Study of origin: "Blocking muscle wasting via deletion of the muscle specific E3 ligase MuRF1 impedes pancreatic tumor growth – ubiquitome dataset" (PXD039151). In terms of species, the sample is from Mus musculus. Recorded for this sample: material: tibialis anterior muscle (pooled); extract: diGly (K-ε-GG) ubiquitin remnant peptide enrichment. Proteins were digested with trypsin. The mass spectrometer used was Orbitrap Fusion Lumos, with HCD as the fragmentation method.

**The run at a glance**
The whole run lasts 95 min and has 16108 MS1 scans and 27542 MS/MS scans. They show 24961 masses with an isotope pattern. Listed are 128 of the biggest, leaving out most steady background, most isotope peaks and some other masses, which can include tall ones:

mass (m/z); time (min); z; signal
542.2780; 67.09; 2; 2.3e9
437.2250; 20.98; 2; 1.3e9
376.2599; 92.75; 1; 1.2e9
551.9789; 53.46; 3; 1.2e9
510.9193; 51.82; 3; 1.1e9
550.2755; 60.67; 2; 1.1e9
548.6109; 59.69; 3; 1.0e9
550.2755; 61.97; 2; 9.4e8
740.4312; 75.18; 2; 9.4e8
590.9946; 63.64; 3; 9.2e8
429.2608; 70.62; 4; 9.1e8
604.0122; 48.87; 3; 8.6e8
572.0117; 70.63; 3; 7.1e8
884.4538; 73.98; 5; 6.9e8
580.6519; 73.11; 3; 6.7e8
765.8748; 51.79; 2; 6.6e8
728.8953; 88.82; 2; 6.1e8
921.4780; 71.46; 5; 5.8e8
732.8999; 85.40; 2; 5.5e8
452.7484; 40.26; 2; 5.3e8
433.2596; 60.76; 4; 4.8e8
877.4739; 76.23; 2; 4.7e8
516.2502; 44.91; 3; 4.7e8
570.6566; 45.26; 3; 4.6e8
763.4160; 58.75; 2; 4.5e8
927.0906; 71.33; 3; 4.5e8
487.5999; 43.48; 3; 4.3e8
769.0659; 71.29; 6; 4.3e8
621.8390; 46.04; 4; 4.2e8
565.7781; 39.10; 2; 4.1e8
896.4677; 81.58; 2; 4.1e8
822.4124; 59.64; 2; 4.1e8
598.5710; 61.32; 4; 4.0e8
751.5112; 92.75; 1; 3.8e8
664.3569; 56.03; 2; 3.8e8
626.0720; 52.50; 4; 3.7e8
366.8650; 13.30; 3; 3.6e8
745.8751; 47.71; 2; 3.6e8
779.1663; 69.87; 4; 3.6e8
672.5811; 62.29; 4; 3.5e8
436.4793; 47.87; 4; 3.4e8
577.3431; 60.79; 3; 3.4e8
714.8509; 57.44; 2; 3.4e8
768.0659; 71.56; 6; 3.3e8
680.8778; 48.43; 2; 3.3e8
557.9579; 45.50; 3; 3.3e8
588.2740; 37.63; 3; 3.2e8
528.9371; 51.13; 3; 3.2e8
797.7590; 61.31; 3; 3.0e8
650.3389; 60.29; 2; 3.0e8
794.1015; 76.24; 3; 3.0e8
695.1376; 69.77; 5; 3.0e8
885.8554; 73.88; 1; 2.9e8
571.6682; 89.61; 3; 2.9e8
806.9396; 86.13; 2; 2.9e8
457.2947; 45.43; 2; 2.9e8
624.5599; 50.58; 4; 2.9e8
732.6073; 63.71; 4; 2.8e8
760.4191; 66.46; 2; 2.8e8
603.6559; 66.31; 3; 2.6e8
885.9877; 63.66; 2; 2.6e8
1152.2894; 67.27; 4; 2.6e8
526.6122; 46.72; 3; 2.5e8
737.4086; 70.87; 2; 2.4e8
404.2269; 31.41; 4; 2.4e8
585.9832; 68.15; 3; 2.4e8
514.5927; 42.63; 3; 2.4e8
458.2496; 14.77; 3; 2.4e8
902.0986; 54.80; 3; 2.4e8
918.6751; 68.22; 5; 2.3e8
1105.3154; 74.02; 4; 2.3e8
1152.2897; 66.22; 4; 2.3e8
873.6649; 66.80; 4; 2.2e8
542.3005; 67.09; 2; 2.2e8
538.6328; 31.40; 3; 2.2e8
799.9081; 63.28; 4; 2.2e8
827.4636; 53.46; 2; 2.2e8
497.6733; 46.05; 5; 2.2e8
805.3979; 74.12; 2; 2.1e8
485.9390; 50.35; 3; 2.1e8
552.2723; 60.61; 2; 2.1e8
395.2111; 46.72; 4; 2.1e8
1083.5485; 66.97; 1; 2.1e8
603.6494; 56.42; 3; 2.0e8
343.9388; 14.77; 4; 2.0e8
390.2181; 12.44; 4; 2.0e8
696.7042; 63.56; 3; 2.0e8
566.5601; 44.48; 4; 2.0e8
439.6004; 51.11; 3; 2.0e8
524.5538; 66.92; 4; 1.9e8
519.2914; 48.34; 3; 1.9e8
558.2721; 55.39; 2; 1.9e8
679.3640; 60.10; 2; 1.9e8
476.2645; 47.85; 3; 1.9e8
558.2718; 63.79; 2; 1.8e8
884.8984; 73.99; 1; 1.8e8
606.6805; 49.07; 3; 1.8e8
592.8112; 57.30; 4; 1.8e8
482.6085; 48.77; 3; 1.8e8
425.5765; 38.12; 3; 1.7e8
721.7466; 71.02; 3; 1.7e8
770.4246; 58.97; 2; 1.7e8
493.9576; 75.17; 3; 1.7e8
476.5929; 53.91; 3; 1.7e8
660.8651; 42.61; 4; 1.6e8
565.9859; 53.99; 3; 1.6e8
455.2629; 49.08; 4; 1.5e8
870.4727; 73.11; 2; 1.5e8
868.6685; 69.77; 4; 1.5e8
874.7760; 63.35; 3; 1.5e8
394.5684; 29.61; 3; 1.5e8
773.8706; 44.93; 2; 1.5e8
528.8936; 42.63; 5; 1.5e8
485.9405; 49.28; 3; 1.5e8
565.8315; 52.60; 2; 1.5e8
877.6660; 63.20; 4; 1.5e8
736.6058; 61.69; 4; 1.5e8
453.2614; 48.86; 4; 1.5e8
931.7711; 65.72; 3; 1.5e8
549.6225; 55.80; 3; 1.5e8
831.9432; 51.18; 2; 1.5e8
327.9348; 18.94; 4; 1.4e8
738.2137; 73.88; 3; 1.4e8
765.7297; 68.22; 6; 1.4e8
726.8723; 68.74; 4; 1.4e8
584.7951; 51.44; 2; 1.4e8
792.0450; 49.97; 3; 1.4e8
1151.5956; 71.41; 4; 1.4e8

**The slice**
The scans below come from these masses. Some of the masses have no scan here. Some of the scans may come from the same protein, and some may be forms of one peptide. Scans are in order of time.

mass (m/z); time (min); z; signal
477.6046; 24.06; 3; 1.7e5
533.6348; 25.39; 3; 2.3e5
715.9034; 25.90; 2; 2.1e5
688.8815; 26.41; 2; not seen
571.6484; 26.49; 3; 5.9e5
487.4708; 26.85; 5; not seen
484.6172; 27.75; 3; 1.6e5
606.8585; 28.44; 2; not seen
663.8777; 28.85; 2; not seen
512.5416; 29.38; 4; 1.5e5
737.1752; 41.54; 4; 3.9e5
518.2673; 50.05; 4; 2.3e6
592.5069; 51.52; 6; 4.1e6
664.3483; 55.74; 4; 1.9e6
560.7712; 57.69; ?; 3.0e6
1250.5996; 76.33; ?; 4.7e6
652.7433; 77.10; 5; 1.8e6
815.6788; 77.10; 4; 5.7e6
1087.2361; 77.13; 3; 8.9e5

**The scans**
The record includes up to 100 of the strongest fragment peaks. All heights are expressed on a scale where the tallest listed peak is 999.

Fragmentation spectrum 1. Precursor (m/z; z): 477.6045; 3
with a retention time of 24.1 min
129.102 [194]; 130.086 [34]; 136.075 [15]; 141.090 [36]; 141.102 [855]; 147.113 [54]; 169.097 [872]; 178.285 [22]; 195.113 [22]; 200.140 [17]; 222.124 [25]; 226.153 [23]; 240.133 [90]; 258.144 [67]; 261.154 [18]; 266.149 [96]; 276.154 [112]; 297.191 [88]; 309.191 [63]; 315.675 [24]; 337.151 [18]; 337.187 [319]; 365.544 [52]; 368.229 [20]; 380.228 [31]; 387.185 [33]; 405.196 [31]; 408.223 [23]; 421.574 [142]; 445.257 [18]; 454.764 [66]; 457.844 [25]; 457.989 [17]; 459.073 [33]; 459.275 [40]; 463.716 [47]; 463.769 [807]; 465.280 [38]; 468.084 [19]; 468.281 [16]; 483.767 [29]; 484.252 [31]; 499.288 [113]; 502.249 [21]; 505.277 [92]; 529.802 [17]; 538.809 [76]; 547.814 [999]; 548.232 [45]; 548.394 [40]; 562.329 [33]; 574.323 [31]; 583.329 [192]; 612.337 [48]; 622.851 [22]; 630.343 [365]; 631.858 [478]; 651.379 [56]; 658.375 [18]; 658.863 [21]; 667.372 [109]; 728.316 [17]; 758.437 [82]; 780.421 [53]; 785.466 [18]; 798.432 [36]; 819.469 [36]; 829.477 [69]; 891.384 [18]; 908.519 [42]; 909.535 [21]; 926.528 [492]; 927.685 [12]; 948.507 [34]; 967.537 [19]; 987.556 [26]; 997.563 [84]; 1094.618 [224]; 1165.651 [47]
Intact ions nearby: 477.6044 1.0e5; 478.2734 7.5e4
Sequence: PAPAPAPAKPKEEK
Probability correct: 99%
Protein: Myosin light chain 1/3, skeletal muscle isoform (Myl1, P05977)
Peaks accounted for:
y1-H2O: 129.102
y1-NH3: 130.086
a2: 141.102
y1: 147.113
b2: 169.097
int AK: 200.140
int KP: 226.153
int APA: 240.133
y2-H2O: 258.144
b3: 266.149
y2: 276.154
int PAK: 297.191
a4: 309.191
y5++: 315.675
b4: 337.187
int APAK: 368.229
y3-H2O: 387.185
y3: 405.196
y12+++: 421.574
y8-H2O++: 454.764
y8++: 463.769
int PAPAK: 465.280
y9++: 499.288
b6: 505.277
y10-H2O++: 538.809
y10++: 547.814
y11-H2O++: 574.323
y11++: 583.329
y5-H2O: 612.337
y12-H2O++: 622.851
y5: 630.343
y12++: 631.858
int PAKPKE: 651.379
y13-H2O++: 658.375
y13-NH3++: 658.863
y13++: 667.372
y6: 758.437
y7: 829.477
y8-H2O: 908.519
y8: 926.528
y9: 997.563
y10: 1094.618
y11: 1165.651

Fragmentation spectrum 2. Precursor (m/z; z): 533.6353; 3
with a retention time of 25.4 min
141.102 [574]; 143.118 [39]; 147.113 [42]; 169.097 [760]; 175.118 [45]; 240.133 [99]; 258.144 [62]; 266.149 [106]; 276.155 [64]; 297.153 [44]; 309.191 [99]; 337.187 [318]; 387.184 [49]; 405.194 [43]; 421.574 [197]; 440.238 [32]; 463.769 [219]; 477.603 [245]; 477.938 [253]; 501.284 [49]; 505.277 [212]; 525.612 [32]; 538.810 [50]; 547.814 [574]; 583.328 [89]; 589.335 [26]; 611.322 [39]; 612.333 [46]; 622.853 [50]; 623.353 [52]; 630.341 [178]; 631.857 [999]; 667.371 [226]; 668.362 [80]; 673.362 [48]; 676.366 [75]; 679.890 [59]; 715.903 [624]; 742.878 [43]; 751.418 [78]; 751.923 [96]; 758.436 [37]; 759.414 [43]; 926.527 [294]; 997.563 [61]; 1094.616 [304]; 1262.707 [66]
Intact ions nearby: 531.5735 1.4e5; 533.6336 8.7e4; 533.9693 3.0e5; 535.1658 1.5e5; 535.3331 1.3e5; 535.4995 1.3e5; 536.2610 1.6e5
Against scan 1, the neutral mass is about 168.09 Da heavier. The peaks in common include scan 1's y8, y8++, y9, y10, y10++, y11++, y12++ and y13++. Shifted by that mass, divided by the ion's charge: scan 1's y12+++ to 477.603 (y14+++ here).
Sequence: PAPAPAPAPAKPKEEK
Probability correct: 99%
Protein: Myosin light chain 1/3, skeletal muscle isoform (Myl1, P05977)
Peaks accounted for:
a2: 141.102
y1: 147.113
b2: 169.097
int APA: 240.133
y2-H2O: 258.144
b3: 266.149
y2: 276.155
a4: 309.191
b4: 337.187
y3-H2O: 387.184
y3: 405.194
y8++: 463.769
y14+++: 477.603
y14+++ isotope: 477.938
y15+++: 501.284
b6: 505.277
y10-H2O++: 538.810
y10++: 547.814
y11++: 583.328
b13-NH3++: 589.335
y5-H2O: 612.333
y12-H2O++: 622.853
y12-H2O++ isotope: 623.353
y5: 630.341
y12++: 631.857
y13++: 667.371
b8: 673.362
y14++: 715.903
y15++: 751.418
y15++ isotope: 751.923
y6: 758.436
y8: 926.527
y9: 997.563
y10: 1094.616
y12: 1262.707

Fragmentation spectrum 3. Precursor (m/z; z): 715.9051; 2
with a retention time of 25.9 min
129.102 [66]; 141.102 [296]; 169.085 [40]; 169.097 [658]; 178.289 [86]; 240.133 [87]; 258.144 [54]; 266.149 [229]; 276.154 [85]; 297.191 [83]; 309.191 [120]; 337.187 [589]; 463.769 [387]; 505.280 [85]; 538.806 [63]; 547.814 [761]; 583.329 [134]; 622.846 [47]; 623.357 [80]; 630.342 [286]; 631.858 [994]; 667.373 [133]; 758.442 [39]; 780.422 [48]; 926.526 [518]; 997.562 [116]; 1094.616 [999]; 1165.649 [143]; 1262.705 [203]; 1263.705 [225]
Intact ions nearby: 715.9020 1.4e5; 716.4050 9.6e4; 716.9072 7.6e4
The same neutral mass as scan 1, at another charge, but 2 min later. Recurring here: scan 1's y8++, y9, y10, y10++, y11, y11++, y12++ and y13++.
Sequence: PAPAPAPAKPKEEK
Probability correct: 99%
Protein: Myosin light chain 1/3, skeletal muscle isoform (Myl1, P05977)
Peaks accounted for:
y1-H2O: 129.102
a2: 141.102
b2: 169.097
int APA: 240.133
y2-H2O: 258.144
b3: 266.149
y2: 276.154
int PAK: 297.191
a4: 309.191
b4: 337.187
y8++: 463.769
b6: 505.280
y10-H2O++: 538.806
y10++: 547.814
y11++: 583.329
y12-H2O++: 622.846
y5: 630.342
y12++: 631.858
y13++: 667.373
y6: 758.442
y8: 926.526
y9: 997.562
y10: 1094.616
y11: 1165.649
y12: 1262.705
y12 isotope: 1263.705

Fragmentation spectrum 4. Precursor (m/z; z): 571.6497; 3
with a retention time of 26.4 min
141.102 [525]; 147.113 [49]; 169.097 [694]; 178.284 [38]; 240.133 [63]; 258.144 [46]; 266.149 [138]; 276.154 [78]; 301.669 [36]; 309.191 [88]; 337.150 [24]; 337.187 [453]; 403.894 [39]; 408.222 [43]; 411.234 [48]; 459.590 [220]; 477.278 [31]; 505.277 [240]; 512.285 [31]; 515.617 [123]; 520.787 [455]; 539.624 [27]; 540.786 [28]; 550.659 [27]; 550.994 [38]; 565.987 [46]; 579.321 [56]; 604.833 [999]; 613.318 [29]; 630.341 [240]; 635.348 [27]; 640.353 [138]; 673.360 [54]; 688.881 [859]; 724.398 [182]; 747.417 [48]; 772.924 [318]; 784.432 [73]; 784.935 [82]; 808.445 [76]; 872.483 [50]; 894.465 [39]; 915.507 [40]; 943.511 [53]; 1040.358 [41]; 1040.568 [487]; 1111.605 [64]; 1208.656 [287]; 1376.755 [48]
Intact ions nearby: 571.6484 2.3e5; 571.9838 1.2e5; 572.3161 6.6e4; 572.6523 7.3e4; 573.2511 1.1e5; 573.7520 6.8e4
Compared with scan 2, the neutral mass is about 114.04 Da heavier. Recurring here: that scan's b2, b3, b4, b6, b8, y1, y2 and y5. Moved by the same mass, divided by the ion's charge: scan 2's y6 to 872.483, y8 to 1040.568, y8++ to 520.787, y9 to 1111.605, y10 to 1208.656.
Sequence: PAPAPAPAPAK(+114.04)PKEEK
Probability correct: 99%
Protein: Myosin light chain 1/3, skeletal muscle isoform (Myl1, P05977)
Peaks accounted for:
a2: 141.102
y1: 147.113
b2: 169.097
int APA: 240.133
y2-H2O: 258.144
b3: 266.149
y2: 276.154
a4: 309.191
b4: 337.187
int PAK(+114.04): 411.234
a6: 477.278
b6: 505.277
y8-NH3++: 512.285
y14+++: 515.617
y8++: 520.787
int PAPAK(+114.04): 579.321
y10++: 604.833
y5-NH3: 613.318
y5: 630.341
y11++: 640.353
b8: 673.360
y12++: 688.881
y13++: 724.398
y14++: 772.924
y15++: 808.445
y6: 872.483
y7: 943.511
y8: 1040.568
y9: 1111.605
y10: 1208.656
y12: 1376.755

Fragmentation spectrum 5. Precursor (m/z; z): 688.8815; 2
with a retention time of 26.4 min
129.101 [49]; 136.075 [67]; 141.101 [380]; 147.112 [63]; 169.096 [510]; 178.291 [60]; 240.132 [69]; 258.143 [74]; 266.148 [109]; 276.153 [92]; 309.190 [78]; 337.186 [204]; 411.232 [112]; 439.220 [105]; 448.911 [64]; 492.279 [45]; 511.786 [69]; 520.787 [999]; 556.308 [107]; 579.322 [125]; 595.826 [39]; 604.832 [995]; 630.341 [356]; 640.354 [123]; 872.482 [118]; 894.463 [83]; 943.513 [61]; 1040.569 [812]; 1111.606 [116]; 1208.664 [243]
Relative to scan 4, the neutral mass is about 336.18 Da lighter. Recurring here: that scan's y6, y7, y8, y8++, y9, y10, y10++ and y11++. Moved by the same mass, divided by the ion's charge: scan 4's y13++ to 556.308 (y9++ here).
Sequence: PAPAPAK(+114.04)PKEEK
Probability correct: 98%
Protein: Myosin light chain 1/3, skeletal muscle isoform (Myl1, P05977)
Peaks accounted for:
y1-H2O: 129.101
a2: 141.101
y1: 147.112
b2: 169.096
int APA: 240.132
y2-H2O: 258.143
b3: 266.148
y2: 276.153
a4: 309.190
b4: 337.186
int PAK(+114.04): 411.232
y8-H2O++: 511.786
y8++: 520.787
y9++: 556.308
int PAPAK(+114.04): 579.322
y10-H2O++: 595.826
y10++: 604.832
y5: 630.341
y11++: 640.354
y6: 872.482
y7: 943.513
y8: 1040.569
y9: 1111.606
y10: 1208.664

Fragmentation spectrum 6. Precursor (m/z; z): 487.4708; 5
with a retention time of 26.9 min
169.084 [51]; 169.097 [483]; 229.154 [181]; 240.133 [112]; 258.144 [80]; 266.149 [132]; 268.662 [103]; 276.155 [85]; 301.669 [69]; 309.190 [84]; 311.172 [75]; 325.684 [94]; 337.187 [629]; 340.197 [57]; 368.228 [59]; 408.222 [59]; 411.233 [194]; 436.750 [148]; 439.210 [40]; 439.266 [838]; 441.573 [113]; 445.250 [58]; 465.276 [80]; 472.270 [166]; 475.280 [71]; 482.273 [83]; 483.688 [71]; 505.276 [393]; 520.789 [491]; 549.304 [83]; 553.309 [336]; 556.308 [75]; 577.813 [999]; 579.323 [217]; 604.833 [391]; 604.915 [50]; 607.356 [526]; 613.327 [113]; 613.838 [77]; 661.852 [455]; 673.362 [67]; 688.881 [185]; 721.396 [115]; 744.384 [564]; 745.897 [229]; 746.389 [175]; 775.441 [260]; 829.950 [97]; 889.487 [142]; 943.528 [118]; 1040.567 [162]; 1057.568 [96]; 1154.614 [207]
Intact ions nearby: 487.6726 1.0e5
Sequence: KPAAAPAPAPAPAPAPAK(+114.04)PK(+114.04)EEK
Probability correct: 80%
Protein: Myosin light chain 1/3, skeletal muscle isoform (Myl1, P05977), if the peptide is right
Peaks accounted for:
int PA: 169.097
int PAA: 240.133
y2-H2O: 258.144
int PAP: 266.149
b6++: 268.662
y2: 276.155
int PAAA: 311.172
int APAP: 337.187
int K(+114.04)P: 340.197
b4: 368.228
int PAAAP: 408.222
int PAK(+114.04): 411.233
b10++: 436.750
b5: 439.266
y10+++: 441.573
b11++: 472.270
int APAK(+114.04): 482.273
int PAPAPA: 505.276
b12++: 520.789
b13++: 556.308
y8++: 577.813
int PAPAK(+114.04): 579.323
b14++: 604.833
b7: 607.356
y9++: 613.327
y10++: 661.852
b16++: 688.881
y5: 744.384
y12++: 745.897
b9: 775.441
y14++: 829.950
b11: 943.528
y7: 1057.568
y8: 1154.614

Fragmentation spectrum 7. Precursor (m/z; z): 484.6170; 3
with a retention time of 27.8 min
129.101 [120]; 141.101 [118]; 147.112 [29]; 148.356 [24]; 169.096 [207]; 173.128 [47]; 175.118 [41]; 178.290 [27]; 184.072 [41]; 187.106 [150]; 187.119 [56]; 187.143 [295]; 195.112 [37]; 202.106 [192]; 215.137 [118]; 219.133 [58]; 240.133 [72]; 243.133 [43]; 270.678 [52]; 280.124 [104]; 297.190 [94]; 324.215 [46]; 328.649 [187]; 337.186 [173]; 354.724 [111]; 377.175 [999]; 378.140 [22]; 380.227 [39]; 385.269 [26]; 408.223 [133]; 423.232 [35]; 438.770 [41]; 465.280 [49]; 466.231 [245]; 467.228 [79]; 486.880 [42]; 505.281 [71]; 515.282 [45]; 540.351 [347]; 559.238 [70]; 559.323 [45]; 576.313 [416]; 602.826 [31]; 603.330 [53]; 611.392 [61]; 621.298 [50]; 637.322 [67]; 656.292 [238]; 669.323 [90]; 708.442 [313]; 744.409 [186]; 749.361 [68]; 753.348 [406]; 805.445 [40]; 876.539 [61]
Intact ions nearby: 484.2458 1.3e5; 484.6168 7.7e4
Sequence: APAPAPAPAPAPAKPK
Probability correct: 98%
Protein: Myosin light chain 1/3, skeletal muscle isoform (Myl1, P05977)
Peaks accounted for:
y1-H2O: 129.101
a2: 141.101
y1: 147.112
b2: 169.096
b3: 240.133
y5++: 270.678
int PAK: 297.190
b4: 337.186
y7++: 354.724
a5: 380.227
b5: 408.223
y9++: 438.770
int PAPAK: 465.280
b6: 505.281
y5: 540.351
b7: 576.313
y6: 611.392
y7: 708.442
b9: 744.409
y9: 876.539

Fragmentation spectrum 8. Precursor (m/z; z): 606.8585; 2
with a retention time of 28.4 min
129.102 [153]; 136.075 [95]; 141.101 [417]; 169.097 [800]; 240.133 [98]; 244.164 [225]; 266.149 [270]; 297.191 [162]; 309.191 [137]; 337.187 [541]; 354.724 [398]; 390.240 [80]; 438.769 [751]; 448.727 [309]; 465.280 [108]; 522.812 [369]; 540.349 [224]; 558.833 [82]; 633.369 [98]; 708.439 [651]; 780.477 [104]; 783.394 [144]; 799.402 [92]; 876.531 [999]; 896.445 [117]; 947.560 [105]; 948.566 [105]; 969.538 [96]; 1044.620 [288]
Compared with scan 7, the neutral mass is about 239.13 Da lighter. Shared peaks include that scan's y5, y7, y7++, y9 and y9++. Shifted by that mass: scan 7's b5 to 169.097 (b2 here), b6 to 266.149 (b3 here), b7 to 337.187 (b4 here).
Sequence: PAPAPAPAPAKPK
Probability correct: 99%
Protein: Myosin light chain 1/3, skeletal muscle isoform (Myl1, P05977)
Peaks accounted for:
y1-H2O: 129.102
a2: 141.101
b2: 169.097
int APA: 240.133
y2: 244.164
b3: 266.149
int PAK: 297.191
a4: 309.191
b4: 337.187
y7++: 354.724
y8++: 390.240
y9++: 438.769
int PAPAK: 465.280
y11++: 522.812
y5: 540.349
y7: 708.439
y9: 876.531
y10: 947.560
y10 isotope: 948.566
b11: 969.538
y11: 1044.620

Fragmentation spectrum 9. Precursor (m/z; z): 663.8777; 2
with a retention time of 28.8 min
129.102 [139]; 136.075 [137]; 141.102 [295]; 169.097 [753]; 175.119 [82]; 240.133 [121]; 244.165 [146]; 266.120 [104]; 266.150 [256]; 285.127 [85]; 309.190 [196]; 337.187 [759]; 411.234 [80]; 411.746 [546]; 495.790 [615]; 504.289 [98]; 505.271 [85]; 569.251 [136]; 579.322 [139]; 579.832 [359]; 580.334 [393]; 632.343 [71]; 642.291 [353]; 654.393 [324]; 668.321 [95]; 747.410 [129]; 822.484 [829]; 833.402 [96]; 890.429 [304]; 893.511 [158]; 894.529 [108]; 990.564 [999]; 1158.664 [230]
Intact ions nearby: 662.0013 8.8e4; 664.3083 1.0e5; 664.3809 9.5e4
Compared with scan 8, the neutral mass is about 114.04 Da heavier. Shared peaks include that scan's b2, b3, b4 and y2. Shifted by that mass, divided by the ion's charge: scan 8's y5 to 654.393, y7 to 822.484, y7++ to 411.746, y9 to 990.564, y9++ to 495.790.
Sequence: PAPAPAPAPAK(+114.04)PK
Probability correct: 99%
Protein: Myosin light chain 1/3, skeletal muscle isoform (Myl1, P05977)
Peaks accounted for:
y1-H2O: 129.102
a2: 141.102
b2: 169.097
int APA: 240.133
y2: 244.165
b3: 266.150
a4: 309.190
b4: 337.187
int PAK(+114.04): 411.234
y7++: 411.746
y9++: 495.790
b6: 505.271
int PAPAK(+114.04): 579.322
y11++: 579.832
y11++ isotope: 580.334
y5: 654.393
y7: 822.484
y8: 893.511
y9: 990.564
y11: 1158.664

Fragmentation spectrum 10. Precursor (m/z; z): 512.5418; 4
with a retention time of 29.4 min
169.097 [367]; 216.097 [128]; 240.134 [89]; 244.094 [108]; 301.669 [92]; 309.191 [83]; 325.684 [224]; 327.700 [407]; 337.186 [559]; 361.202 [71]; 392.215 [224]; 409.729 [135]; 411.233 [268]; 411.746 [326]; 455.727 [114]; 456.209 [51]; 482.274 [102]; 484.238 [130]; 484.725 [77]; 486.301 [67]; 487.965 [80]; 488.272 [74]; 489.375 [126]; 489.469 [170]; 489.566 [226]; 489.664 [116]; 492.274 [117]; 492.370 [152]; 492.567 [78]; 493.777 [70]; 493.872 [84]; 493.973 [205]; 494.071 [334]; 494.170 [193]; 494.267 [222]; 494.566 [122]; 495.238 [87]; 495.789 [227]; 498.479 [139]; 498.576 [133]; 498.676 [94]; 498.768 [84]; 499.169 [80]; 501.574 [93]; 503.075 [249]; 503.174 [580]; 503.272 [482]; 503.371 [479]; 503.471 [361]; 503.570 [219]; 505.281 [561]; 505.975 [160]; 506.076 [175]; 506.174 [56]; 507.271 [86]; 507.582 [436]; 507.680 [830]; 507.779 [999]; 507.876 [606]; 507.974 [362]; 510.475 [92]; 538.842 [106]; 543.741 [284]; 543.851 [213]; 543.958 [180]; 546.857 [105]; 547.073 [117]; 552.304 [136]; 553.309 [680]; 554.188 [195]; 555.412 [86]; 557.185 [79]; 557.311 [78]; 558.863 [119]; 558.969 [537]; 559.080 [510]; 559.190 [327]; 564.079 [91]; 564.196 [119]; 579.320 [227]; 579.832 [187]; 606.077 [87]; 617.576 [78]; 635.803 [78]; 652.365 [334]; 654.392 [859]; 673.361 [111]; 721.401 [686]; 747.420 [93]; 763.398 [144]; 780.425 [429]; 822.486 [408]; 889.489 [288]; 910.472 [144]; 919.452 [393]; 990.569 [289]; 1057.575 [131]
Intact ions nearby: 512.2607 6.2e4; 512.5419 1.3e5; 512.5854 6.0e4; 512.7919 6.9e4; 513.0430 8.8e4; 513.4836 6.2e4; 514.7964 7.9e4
Relative to scan 9, this peptide measures about 720.40 Da heavier. Shared peaks include that scan's y5, y7, y7++, y9, y9++ and y11++. Shifted by that mass: scan 9's b2 to 889.489 (b9 here), b4 to 1057.575 (b11 here).
Sequence: K(+114.04)PAAAPAPAPAPAPAPAK(+114.04)PK
Probability correct: 55%
Other candidates: K(+114.04)PAAAPAPAPAPAPAPAKPK(+114.04) 10%
Same sequence; the site is what is uncertain.
Protein: Myosin light chain 1/3, skeletal muscle isoform (Myl1, P05977), if the peptide is right
Peaks accounted for (first sequence):
int PAA: 240.134
b6++: 325.684
y5++: 327.700
int APAP: 337.186
b7++: 361.202
b8++: 409.729
b3: 411.233
y7++: 411.746
b4: 482.274
y3: 486.301
b10++: 493.777
y9++: 495.789
b5: 553.309
int PAPAK(+114.04): 579.320
y11++: 579.832
y5: 654.392
b7: 721.401
y7: 822.486
b9: 889.489
y9: 990.569
b11: 1057.575

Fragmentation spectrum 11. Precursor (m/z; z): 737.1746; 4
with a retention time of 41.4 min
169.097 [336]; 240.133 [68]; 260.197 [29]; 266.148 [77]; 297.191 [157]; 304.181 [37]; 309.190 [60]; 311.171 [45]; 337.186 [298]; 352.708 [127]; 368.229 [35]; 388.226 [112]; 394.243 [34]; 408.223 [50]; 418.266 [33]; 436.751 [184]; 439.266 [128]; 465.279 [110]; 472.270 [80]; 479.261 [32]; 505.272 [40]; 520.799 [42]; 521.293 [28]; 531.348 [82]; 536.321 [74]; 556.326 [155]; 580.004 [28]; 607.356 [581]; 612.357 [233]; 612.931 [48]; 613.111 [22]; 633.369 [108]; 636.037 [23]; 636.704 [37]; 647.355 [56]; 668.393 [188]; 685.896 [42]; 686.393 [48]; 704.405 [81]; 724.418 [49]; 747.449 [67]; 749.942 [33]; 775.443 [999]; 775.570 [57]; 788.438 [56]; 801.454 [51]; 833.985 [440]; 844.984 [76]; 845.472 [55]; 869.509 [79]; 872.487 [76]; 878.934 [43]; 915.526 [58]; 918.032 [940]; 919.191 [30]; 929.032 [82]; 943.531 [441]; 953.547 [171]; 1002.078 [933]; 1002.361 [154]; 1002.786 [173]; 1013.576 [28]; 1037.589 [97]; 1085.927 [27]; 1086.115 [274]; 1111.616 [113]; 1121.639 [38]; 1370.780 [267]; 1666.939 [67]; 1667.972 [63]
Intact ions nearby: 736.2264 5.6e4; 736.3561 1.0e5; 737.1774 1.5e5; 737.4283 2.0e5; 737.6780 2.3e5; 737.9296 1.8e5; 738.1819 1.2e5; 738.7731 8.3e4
Sequence: KPAAAPAPAPAPAPAPAKPKEEKIDLSAIK
Probability correct: 99%
Protein: Myosin light chain 1/3, skeletal muscle isoform (Myl1, P05977)
Peaks accounted for:
int PA: 169.097
int PAA: 240.133
y2: 260.197
int PAP: 266.148
b3: 297.191
b7++: 304.181
int PAAA: 311.171
int APAP: 337.186
b8++: 352.708
b4: 368.229
b9++: 388.226
int PAKP: 394.243
int PAAAP: 408.223
y4: 418.266
b10++: 436.751
b5: 439.266
int PAPAK: 465.279
b11++: 472.270
int PAAAPA: 479.261
int PAPAPA: 505.272
b12++: 520.799
y5: 531.348
b6: 536.321
y16+++: 580.004
b7: 607.356
y17+++: 612.357
y18+++: 636.037
y19+++: 668.393
y12++: 685.896
b8-H2O: 686.393
b8: 704.405
a9: 747.449
y13++: 749.942
b9: 775.443
y15++: 833.985
y16++: 869.509
b10: 872.487
y17++: 918.032
b11: 943.531
y18++: 953.547
y19++: 1002.078
y20++: 1037.589
y21++: 1086.115
b13: 1111.616
y22++: 1121.639
y12: 1370.780

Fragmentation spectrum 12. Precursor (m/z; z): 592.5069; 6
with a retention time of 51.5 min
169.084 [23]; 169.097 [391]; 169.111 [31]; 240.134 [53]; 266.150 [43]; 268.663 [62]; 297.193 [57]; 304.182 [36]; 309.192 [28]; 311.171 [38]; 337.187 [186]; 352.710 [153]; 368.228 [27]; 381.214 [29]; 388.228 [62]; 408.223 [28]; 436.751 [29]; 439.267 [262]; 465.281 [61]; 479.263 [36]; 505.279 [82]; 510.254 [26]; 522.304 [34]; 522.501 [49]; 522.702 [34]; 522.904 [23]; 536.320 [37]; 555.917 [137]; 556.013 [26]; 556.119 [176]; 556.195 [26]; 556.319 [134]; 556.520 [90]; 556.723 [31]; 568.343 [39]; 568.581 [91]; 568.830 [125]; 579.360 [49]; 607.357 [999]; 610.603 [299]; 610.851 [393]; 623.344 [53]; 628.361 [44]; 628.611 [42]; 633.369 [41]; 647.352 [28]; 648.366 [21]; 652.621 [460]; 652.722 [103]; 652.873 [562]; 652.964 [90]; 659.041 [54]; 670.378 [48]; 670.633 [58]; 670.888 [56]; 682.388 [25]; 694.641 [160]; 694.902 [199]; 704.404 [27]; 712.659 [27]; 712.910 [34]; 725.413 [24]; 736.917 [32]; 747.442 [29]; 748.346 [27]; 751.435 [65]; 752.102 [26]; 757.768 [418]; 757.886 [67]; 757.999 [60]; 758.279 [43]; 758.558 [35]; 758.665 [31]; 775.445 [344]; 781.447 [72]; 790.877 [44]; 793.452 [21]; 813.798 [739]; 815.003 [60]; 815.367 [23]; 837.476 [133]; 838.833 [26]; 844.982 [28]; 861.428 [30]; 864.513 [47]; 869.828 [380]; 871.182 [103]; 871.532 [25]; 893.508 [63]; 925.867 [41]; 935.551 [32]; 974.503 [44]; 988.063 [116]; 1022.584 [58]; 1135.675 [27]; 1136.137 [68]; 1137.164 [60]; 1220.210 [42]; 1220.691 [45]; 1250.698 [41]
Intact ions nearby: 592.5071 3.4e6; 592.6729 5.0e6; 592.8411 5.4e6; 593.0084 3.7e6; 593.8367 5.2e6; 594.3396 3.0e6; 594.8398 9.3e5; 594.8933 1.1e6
Relative to scan 11, this peptide measures about 604.33 Da heavier. Recurring here: scan 11's b6, b7, b7++, b8, b8++, b9, b9++ and b10++. Moved by the same mass, divided by the ion's charge: scan 11's y2 to 864.513 (y7 here), y4 to 1022.584 (y9 here), y5 to 1135.675 (y10 here), y12++ to 988.063 (y17++ here), y15++ to 1136.137 (y20++ here).
Sequence: KPAAAPAPAPAPAPAPAKPKEEKIDLSAIKIEFSK
Probability correct: 98%
Protein: Myosin light chain 1/3, skeletal muscle isoform (Myl1, P05977)
Peaks accounted for:
int PA: 169.097
int PAA: 240.134
int PAP: 266.150
b6++: 268.663
b3: 297.193
b7++: 304.182
int PAAA: 311.171
int APAP: 337.187
b8++: 352.710
b4: 368.228
y3: 381.214
b9++: 388.228
int PAAAP: 408.223
b10++: 436.751
b5: 439.267
int PAPAK: 465.281
int PAAAPA: 479.263
int PAPAPA: 505.279
y4: 510.254
b6: 536.320
b13++: 556.319
y10++: 568.343
a7: 579.360
b7: 607.357
y5: 623.344
y17+++: 659.041
y12++: 682.388
b8: 704.404
y19+++: 725.413
y6: 751.435
y20+++: 757.768
b9: 775.445
y21+++: 781.447
y22+++: 813.798
y23+++: 837.476
y7: 864.513
y24+++: 869.828
y25+++: 893.508
y26+++: 925.867
y8: 935.551
y17++: 988.063
y9: 1022.584
y10: 1135.675
y20++: 1136.137
y22++: 1220.210
y11: 1250.698

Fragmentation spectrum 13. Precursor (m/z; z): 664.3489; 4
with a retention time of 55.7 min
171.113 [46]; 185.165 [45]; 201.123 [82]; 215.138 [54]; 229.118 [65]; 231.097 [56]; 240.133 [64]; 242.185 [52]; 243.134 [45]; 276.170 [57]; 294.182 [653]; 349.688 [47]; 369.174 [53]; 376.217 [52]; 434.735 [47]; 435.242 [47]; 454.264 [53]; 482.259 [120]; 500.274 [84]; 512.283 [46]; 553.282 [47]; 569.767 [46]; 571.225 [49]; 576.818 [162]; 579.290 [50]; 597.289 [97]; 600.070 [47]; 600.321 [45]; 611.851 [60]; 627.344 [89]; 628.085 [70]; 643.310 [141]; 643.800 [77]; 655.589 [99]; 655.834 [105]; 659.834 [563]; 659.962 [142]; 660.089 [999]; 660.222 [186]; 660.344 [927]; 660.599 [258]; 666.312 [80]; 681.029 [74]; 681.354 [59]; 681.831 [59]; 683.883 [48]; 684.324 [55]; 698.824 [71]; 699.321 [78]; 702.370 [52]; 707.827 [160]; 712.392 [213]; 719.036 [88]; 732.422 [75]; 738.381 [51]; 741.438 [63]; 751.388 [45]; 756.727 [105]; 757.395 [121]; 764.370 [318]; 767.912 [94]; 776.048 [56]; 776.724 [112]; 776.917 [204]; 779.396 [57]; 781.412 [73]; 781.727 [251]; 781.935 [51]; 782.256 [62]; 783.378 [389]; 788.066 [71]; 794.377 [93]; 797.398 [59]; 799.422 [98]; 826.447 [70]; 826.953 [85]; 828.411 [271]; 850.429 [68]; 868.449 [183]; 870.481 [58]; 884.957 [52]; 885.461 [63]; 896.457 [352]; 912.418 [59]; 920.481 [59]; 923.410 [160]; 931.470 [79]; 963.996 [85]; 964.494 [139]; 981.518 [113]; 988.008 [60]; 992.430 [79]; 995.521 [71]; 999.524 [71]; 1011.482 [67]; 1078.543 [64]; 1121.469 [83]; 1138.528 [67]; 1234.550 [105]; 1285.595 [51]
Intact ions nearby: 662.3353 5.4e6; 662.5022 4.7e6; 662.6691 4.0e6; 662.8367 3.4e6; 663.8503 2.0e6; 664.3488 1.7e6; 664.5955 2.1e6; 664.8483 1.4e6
Sequence: EEKIDLSAIKIEFSKEQQEDFK
Probability correct: 90%
Protein: Myosin light chain 1/3, skeletal muscle isoform (Myl1, P05977)
Peaks accounted for:
int LS: 201.123
int IE-CO: 215.138
int ID: 229.118
a2: 231.097
int KI: 242.185
int IE: 243.134
y2-H2O: 276.170
y2: 294.182
b3-H2O: 369.174
b4-H2O: 482.259
b4: 500.274
y9++: 569.767
b5-H2O: 597.289
b11-H2O++: 611.851
y10++: 643.310
parent-H2O++++: 659.834
parent-NH3++++: 660.089
parent-NH3++++ isotope: 660.344
parent-NH3++++ 2nd isotope: 660.599
y5: 666.312
y11-H2O++: 698.824
y11-NH3++: 699.321
y11++: 707.827
y18+++: 719.036
y19+++: 756.727
y12++: 764.370
y6: 794.377
b7-H2O: 797.398
y20+++: 799.422
y13++: 828.411
b8-H2O: 868.449
y14++: 884.957
parent+++: 885.461
y15++: 920.481
y7: 923.410
y16++: 963.996
y16++ isotope: 964.494
b9-H2O: 981.518
b9: 999.524
y9: 1138.528
y10: 1285.595

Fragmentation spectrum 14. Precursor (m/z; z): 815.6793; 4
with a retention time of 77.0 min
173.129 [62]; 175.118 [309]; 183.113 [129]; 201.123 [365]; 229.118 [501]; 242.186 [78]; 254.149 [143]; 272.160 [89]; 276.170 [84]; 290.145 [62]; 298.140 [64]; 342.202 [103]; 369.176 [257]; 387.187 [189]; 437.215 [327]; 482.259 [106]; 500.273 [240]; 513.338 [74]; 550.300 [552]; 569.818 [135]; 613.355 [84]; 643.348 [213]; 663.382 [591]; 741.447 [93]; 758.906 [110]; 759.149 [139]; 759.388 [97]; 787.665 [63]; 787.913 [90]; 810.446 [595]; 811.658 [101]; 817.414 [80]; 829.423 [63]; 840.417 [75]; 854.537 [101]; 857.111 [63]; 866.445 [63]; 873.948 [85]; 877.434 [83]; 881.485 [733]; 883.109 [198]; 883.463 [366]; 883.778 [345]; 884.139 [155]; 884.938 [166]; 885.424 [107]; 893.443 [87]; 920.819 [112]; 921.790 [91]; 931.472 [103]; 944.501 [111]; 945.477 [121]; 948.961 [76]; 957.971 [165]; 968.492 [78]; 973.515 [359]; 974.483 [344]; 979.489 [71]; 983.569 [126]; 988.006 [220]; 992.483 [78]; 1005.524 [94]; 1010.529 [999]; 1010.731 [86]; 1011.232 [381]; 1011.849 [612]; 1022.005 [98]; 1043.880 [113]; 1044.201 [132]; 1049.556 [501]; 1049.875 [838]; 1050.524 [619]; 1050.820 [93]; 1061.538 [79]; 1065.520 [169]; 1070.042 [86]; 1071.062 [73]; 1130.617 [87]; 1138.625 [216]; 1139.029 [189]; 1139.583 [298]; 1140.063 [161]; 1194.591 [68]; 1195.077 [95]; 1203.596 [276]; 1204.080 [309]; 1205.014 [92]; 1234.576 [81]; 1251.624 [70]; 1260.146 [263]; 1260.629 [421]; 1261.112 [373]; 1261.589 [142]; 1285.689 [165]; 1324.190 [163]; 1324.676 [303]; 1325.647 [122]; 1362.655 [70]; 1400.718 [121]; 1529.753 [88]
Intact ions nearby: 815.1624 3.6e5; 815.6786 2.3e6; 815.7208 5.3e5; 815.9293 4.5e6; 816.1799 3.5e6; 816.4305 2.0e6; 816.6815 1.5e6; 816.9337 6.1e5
Sequence: IDLSAIKIEFSKEQQEDFKEAFLLFDR
Probability correct: 99%
Protein: Myosin light chain 1/3, skeletal muscle isoform (Myl1, P05977)
Peaks accounted for:
y1: 175.118
a2: 201.123
b2: 229.118
int IK: 242.186
int LSA-H2O: 254.149
int LSA: 272.160
int FK: 276.170
y2: 290.145
b3: 342.202
int DLSA: 387.187
y3: 437.215
b5-H2O: 482.259
b5: 500.273
y4: 550.300
y9++: 569.818
b6: 613.355
y10++: 643.348
y5: 663.382
b7: 741.447
y6: 810.446
b21+++: 817.414
y13++: 829.423
y20+++: 840.417
b8: 854.537
b22+++: 866.445
y7: 881.485
y21+++: 883.109
y14-NH3++: 884.938
y14++: 893.443
y22+++: 920.819
y23+++: 944.501
y15-H2O++: 948.961
y15++: 957.971
y24+++: 973.515
b17-NH3++: 979.489
b9: 983.569
b17++: 988.006
y8: 1010.529
y16++: 1022.005
y26+++: 1049.556
b18++: 1061.538
y17++: 1065.520
y9: 1138.625
y19-H2O++: 1194.591
y19-NH3++: 1195.077
y19++: 1203.596
y20-NH3++: 1251.624
y20++: 1260.146
y10: 1285.689
y21++: 1324.190
y11: 1400.718
y12: 1529.753

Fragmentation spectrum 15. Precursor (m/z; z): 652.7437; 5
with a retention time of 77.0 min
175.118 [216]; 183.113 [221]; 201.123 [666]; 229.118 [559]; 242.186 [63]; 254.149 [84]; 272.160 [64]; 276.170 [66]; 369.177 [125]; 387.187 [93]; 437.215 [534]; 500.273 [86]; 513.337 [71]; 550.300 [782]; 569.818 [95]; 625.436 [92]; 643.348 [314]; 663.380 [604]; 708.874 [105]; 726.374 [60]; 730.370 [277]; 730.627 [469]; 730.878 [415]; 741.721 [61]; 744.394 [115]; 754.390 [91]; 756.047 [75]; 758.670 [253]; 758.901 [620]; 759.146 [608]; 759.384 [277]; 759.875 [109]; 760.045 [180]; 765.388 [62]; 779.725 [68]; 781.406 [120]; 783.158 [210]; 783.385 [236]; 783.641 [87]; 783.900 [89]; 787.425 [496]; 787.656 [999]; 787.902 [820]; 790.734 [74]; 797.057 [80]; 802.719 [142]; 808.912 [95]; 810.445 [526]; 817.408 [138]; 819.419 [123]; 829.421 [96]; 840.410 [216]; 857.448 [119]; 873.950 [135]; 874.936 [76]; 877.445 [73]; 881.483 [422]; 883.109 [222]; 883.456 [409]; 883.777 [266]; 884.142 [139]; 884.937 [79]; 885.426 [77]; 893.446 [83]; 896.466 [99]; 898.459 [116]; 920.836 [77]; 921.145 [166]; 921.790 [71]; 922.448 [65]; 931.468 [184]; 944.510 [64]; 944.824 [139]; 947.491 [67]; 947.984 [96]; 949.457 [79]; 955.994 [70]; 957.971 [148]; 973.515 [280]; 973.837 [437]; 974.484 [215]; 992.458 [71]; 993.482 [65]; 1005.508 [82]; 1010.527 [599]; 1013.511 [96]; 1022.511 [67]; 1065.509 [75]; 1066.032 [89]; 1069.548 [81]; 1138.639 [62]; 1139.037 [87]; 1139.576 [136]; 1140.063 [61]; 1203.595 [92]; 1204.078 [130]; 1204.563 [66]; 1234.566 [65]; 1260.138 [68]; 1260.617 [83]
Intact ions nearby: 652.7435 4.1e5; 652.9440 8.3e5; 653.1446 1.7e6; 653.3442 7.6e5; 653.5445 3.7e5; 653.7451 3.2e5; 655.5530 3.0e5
The same neutral mass as scan 14, in a different charge state and at about the same time. Recurring here: scan 14's y15++, y17++, y19++, y20++, y20+++, y21+++, y23+++ and y24+++.
Sequence: IDLSAIKIEFSKEQQEDFKEAFLLFDR
Probability correct: 99%
Protein: Myosin light chain 1/3, skeletal muscle isoform (Myl1, P05977)
Peaks accounted for:
y1: 175.118
a2: 201.123
b2: 229.118
int LSA-H2O: 254.149
int LSA: 272.160
int DLSA: 387.187
y3: 437.215
b5: 500.273
y4: 550.300
y9++: 569.818
y10++: 643.348
y5: 663.380
y12++: 765.388
y19+++: 802.719
y6: 810.445
b21+++: 817.408
y13++: 829.421
y20+++: 840.410
b15-NH3++: 857.448
y7: 881.483
y21+++: 883.109
y14-NH3++: 884.937
y14++: 893.446
y23+++: 944.510
y15-NH3++: 949.457
y15++: 957.971
y24+++: 973.515
y8: 1010.527
y16-NH3++: 1013.511
y17++: 1065.509
y9: 1138.639
y19++: 1203.595
y20++: 1260.138

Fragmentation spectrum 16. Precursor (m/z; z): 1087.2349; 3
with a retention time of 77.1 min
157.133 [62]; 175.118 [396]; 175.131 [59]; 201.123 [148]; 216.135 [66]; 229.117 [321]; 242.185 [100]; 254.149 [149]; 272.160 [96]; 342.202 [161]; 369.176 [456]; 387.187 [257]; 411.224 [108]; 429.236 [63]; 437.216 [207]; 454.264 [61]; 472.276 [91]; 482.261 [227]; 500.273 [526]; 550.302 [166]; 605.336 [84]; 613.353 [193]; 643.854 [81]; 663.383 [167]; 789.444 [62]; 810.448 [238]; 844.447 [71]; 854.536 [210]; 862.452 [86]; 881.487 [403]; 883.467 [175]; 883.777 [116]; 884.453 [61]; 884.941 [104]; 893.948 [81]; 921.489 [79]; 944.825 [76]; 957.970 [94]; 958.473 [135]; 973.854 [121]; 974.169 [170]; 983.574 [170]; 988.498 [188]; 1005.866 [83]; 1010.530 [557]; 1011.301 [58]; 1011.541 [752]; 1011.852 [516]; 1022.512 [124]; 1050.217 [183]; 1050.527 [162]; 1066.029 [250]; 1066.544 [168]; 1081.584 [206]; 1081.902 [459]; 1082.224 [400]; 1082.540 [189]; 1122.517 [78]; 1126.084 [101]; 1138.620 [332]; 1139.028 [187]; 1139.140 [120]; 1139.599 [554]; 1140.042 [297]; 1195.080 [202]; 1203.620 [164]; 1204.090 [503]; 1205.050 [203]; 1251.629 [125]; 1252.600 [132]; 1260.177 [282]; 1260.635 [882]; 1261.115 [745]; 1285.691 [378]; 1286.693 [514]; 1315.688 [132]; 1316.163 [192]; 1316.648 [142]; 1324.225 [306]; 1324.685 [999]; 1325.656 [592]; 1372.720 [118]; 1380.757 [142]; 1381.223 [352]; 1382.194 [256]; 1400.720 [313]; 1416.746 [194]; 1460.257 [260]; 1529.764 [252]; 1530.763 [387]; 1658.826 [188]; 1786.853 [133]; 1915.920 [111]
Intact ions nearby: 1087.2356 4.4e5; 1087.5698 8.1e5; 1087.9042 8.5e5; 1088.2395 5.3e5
The same neutral mass as scan 15, in a different charge state and at about the same time. Recurring here: scan 15's y3, y4, y5, y6, y7, y8, y9 and y15++.
Sequence: IDLSAIKIEFSKEQQEDFKEAFLLFDR
Probability correct: 99%
Protein: Myosin light chain 1/3, skeletal muscle isoform (Myl1, P05977)
Peaks accounted for:
y1: 175.118
a2: 201.123
b2: 229.117
int LSA-H2O: 254.149
int LSA: 272.160
b3: 342.202
int DLSA: 387.187
b4-H2O: 411.224
b4: 429.236
y3: 437.216
a5: 472.276
b5-H2O: 482.261
b5: 500.273
y4: 550.302
b6: 613.353
y5: 663.383
y6: 810.448
b8: 854.536
y7: 881.487
y14-H2O++: 884.453
y14-NH3++: 884.941
b16-H2O++: 921.489
y15++: 957.970
y15++ isotope: 958.473
b9: 983.574
y8: 1010.530
y9: 1138.620
y19-NH3++: 1195.080
y20-NH3++: 1251.629
y10: 1285.691
y10 isotope: 1286.693
y11: 1400.720
y12: 1529.764
y12 isotope: 1530.763

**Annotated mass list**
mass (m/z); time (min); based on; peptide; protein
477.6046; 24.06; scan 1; PAPAPAPAKPKEEK; Myl1
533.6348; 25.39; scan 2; PAPAPAPAPAKPKEEK; Myl1
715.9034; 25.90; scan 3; PAPAPAPAKPKEEK; Myl1
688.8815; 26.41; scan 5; PAPAPAK(+114.04)PKEEK; Myl1
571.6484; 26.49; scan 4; PAPAPAPAPAK(+114.04)PKEEK; Myl1
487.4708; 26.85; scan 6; KPAAAPAPAPAPAPAPAK(+114.04)PK(+114.04)EEK (uncertain); Myl1, if the peptide is right
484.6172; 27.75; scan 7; APAPAPAPAPAPAKPK; Myl1
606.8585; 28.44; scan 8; PAPAPAPAPAKPK; Myl1
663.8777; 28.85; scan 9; PAPAPAPAPAK(+114.04)PK; Myl1
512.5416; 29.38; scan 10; K(+114.04)PAAAPAPAPAPAPAPAK(+114.04)PK (uncertain); Myl1, if the peptide is right
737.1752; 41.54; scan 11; KPAAAPAPAPAPAPAPAKPKEEKIDLSAIK; Myl1
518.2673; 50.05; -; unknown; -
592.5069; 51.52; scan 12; KPAAAPAPAPAPAPAPAKPKEEKIDLSAIKIEFSK; Myl1
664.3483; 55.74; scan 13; EEKIDLSAIKIEFSKEQQEDFK; Myl1
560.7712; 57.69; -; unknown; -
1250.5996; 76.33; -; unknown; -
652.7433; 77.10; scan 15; IDLSAIKIEFSKEQQEDFKEAFLLFDR; Myl1
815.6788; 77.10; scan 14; IDLSAIKIEFSKEQQEDFKEAFLLFDR; Myl1
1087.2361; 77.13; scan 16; IDLSAIKIEFSKEQQEDFKEAFLLFDR; Myl1

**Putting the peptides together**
- Scans 1, 2, 3, 4, 5, 7, 8, 9, 11, 12, 13, 14, 15 and 16: 9 peptides of Myosin light chain 1/3, skeletal muscle isoform (Myl1, P05977). These scans cover residues 9-58 of its 188 residues. Scans 6 and 10 may belong here too.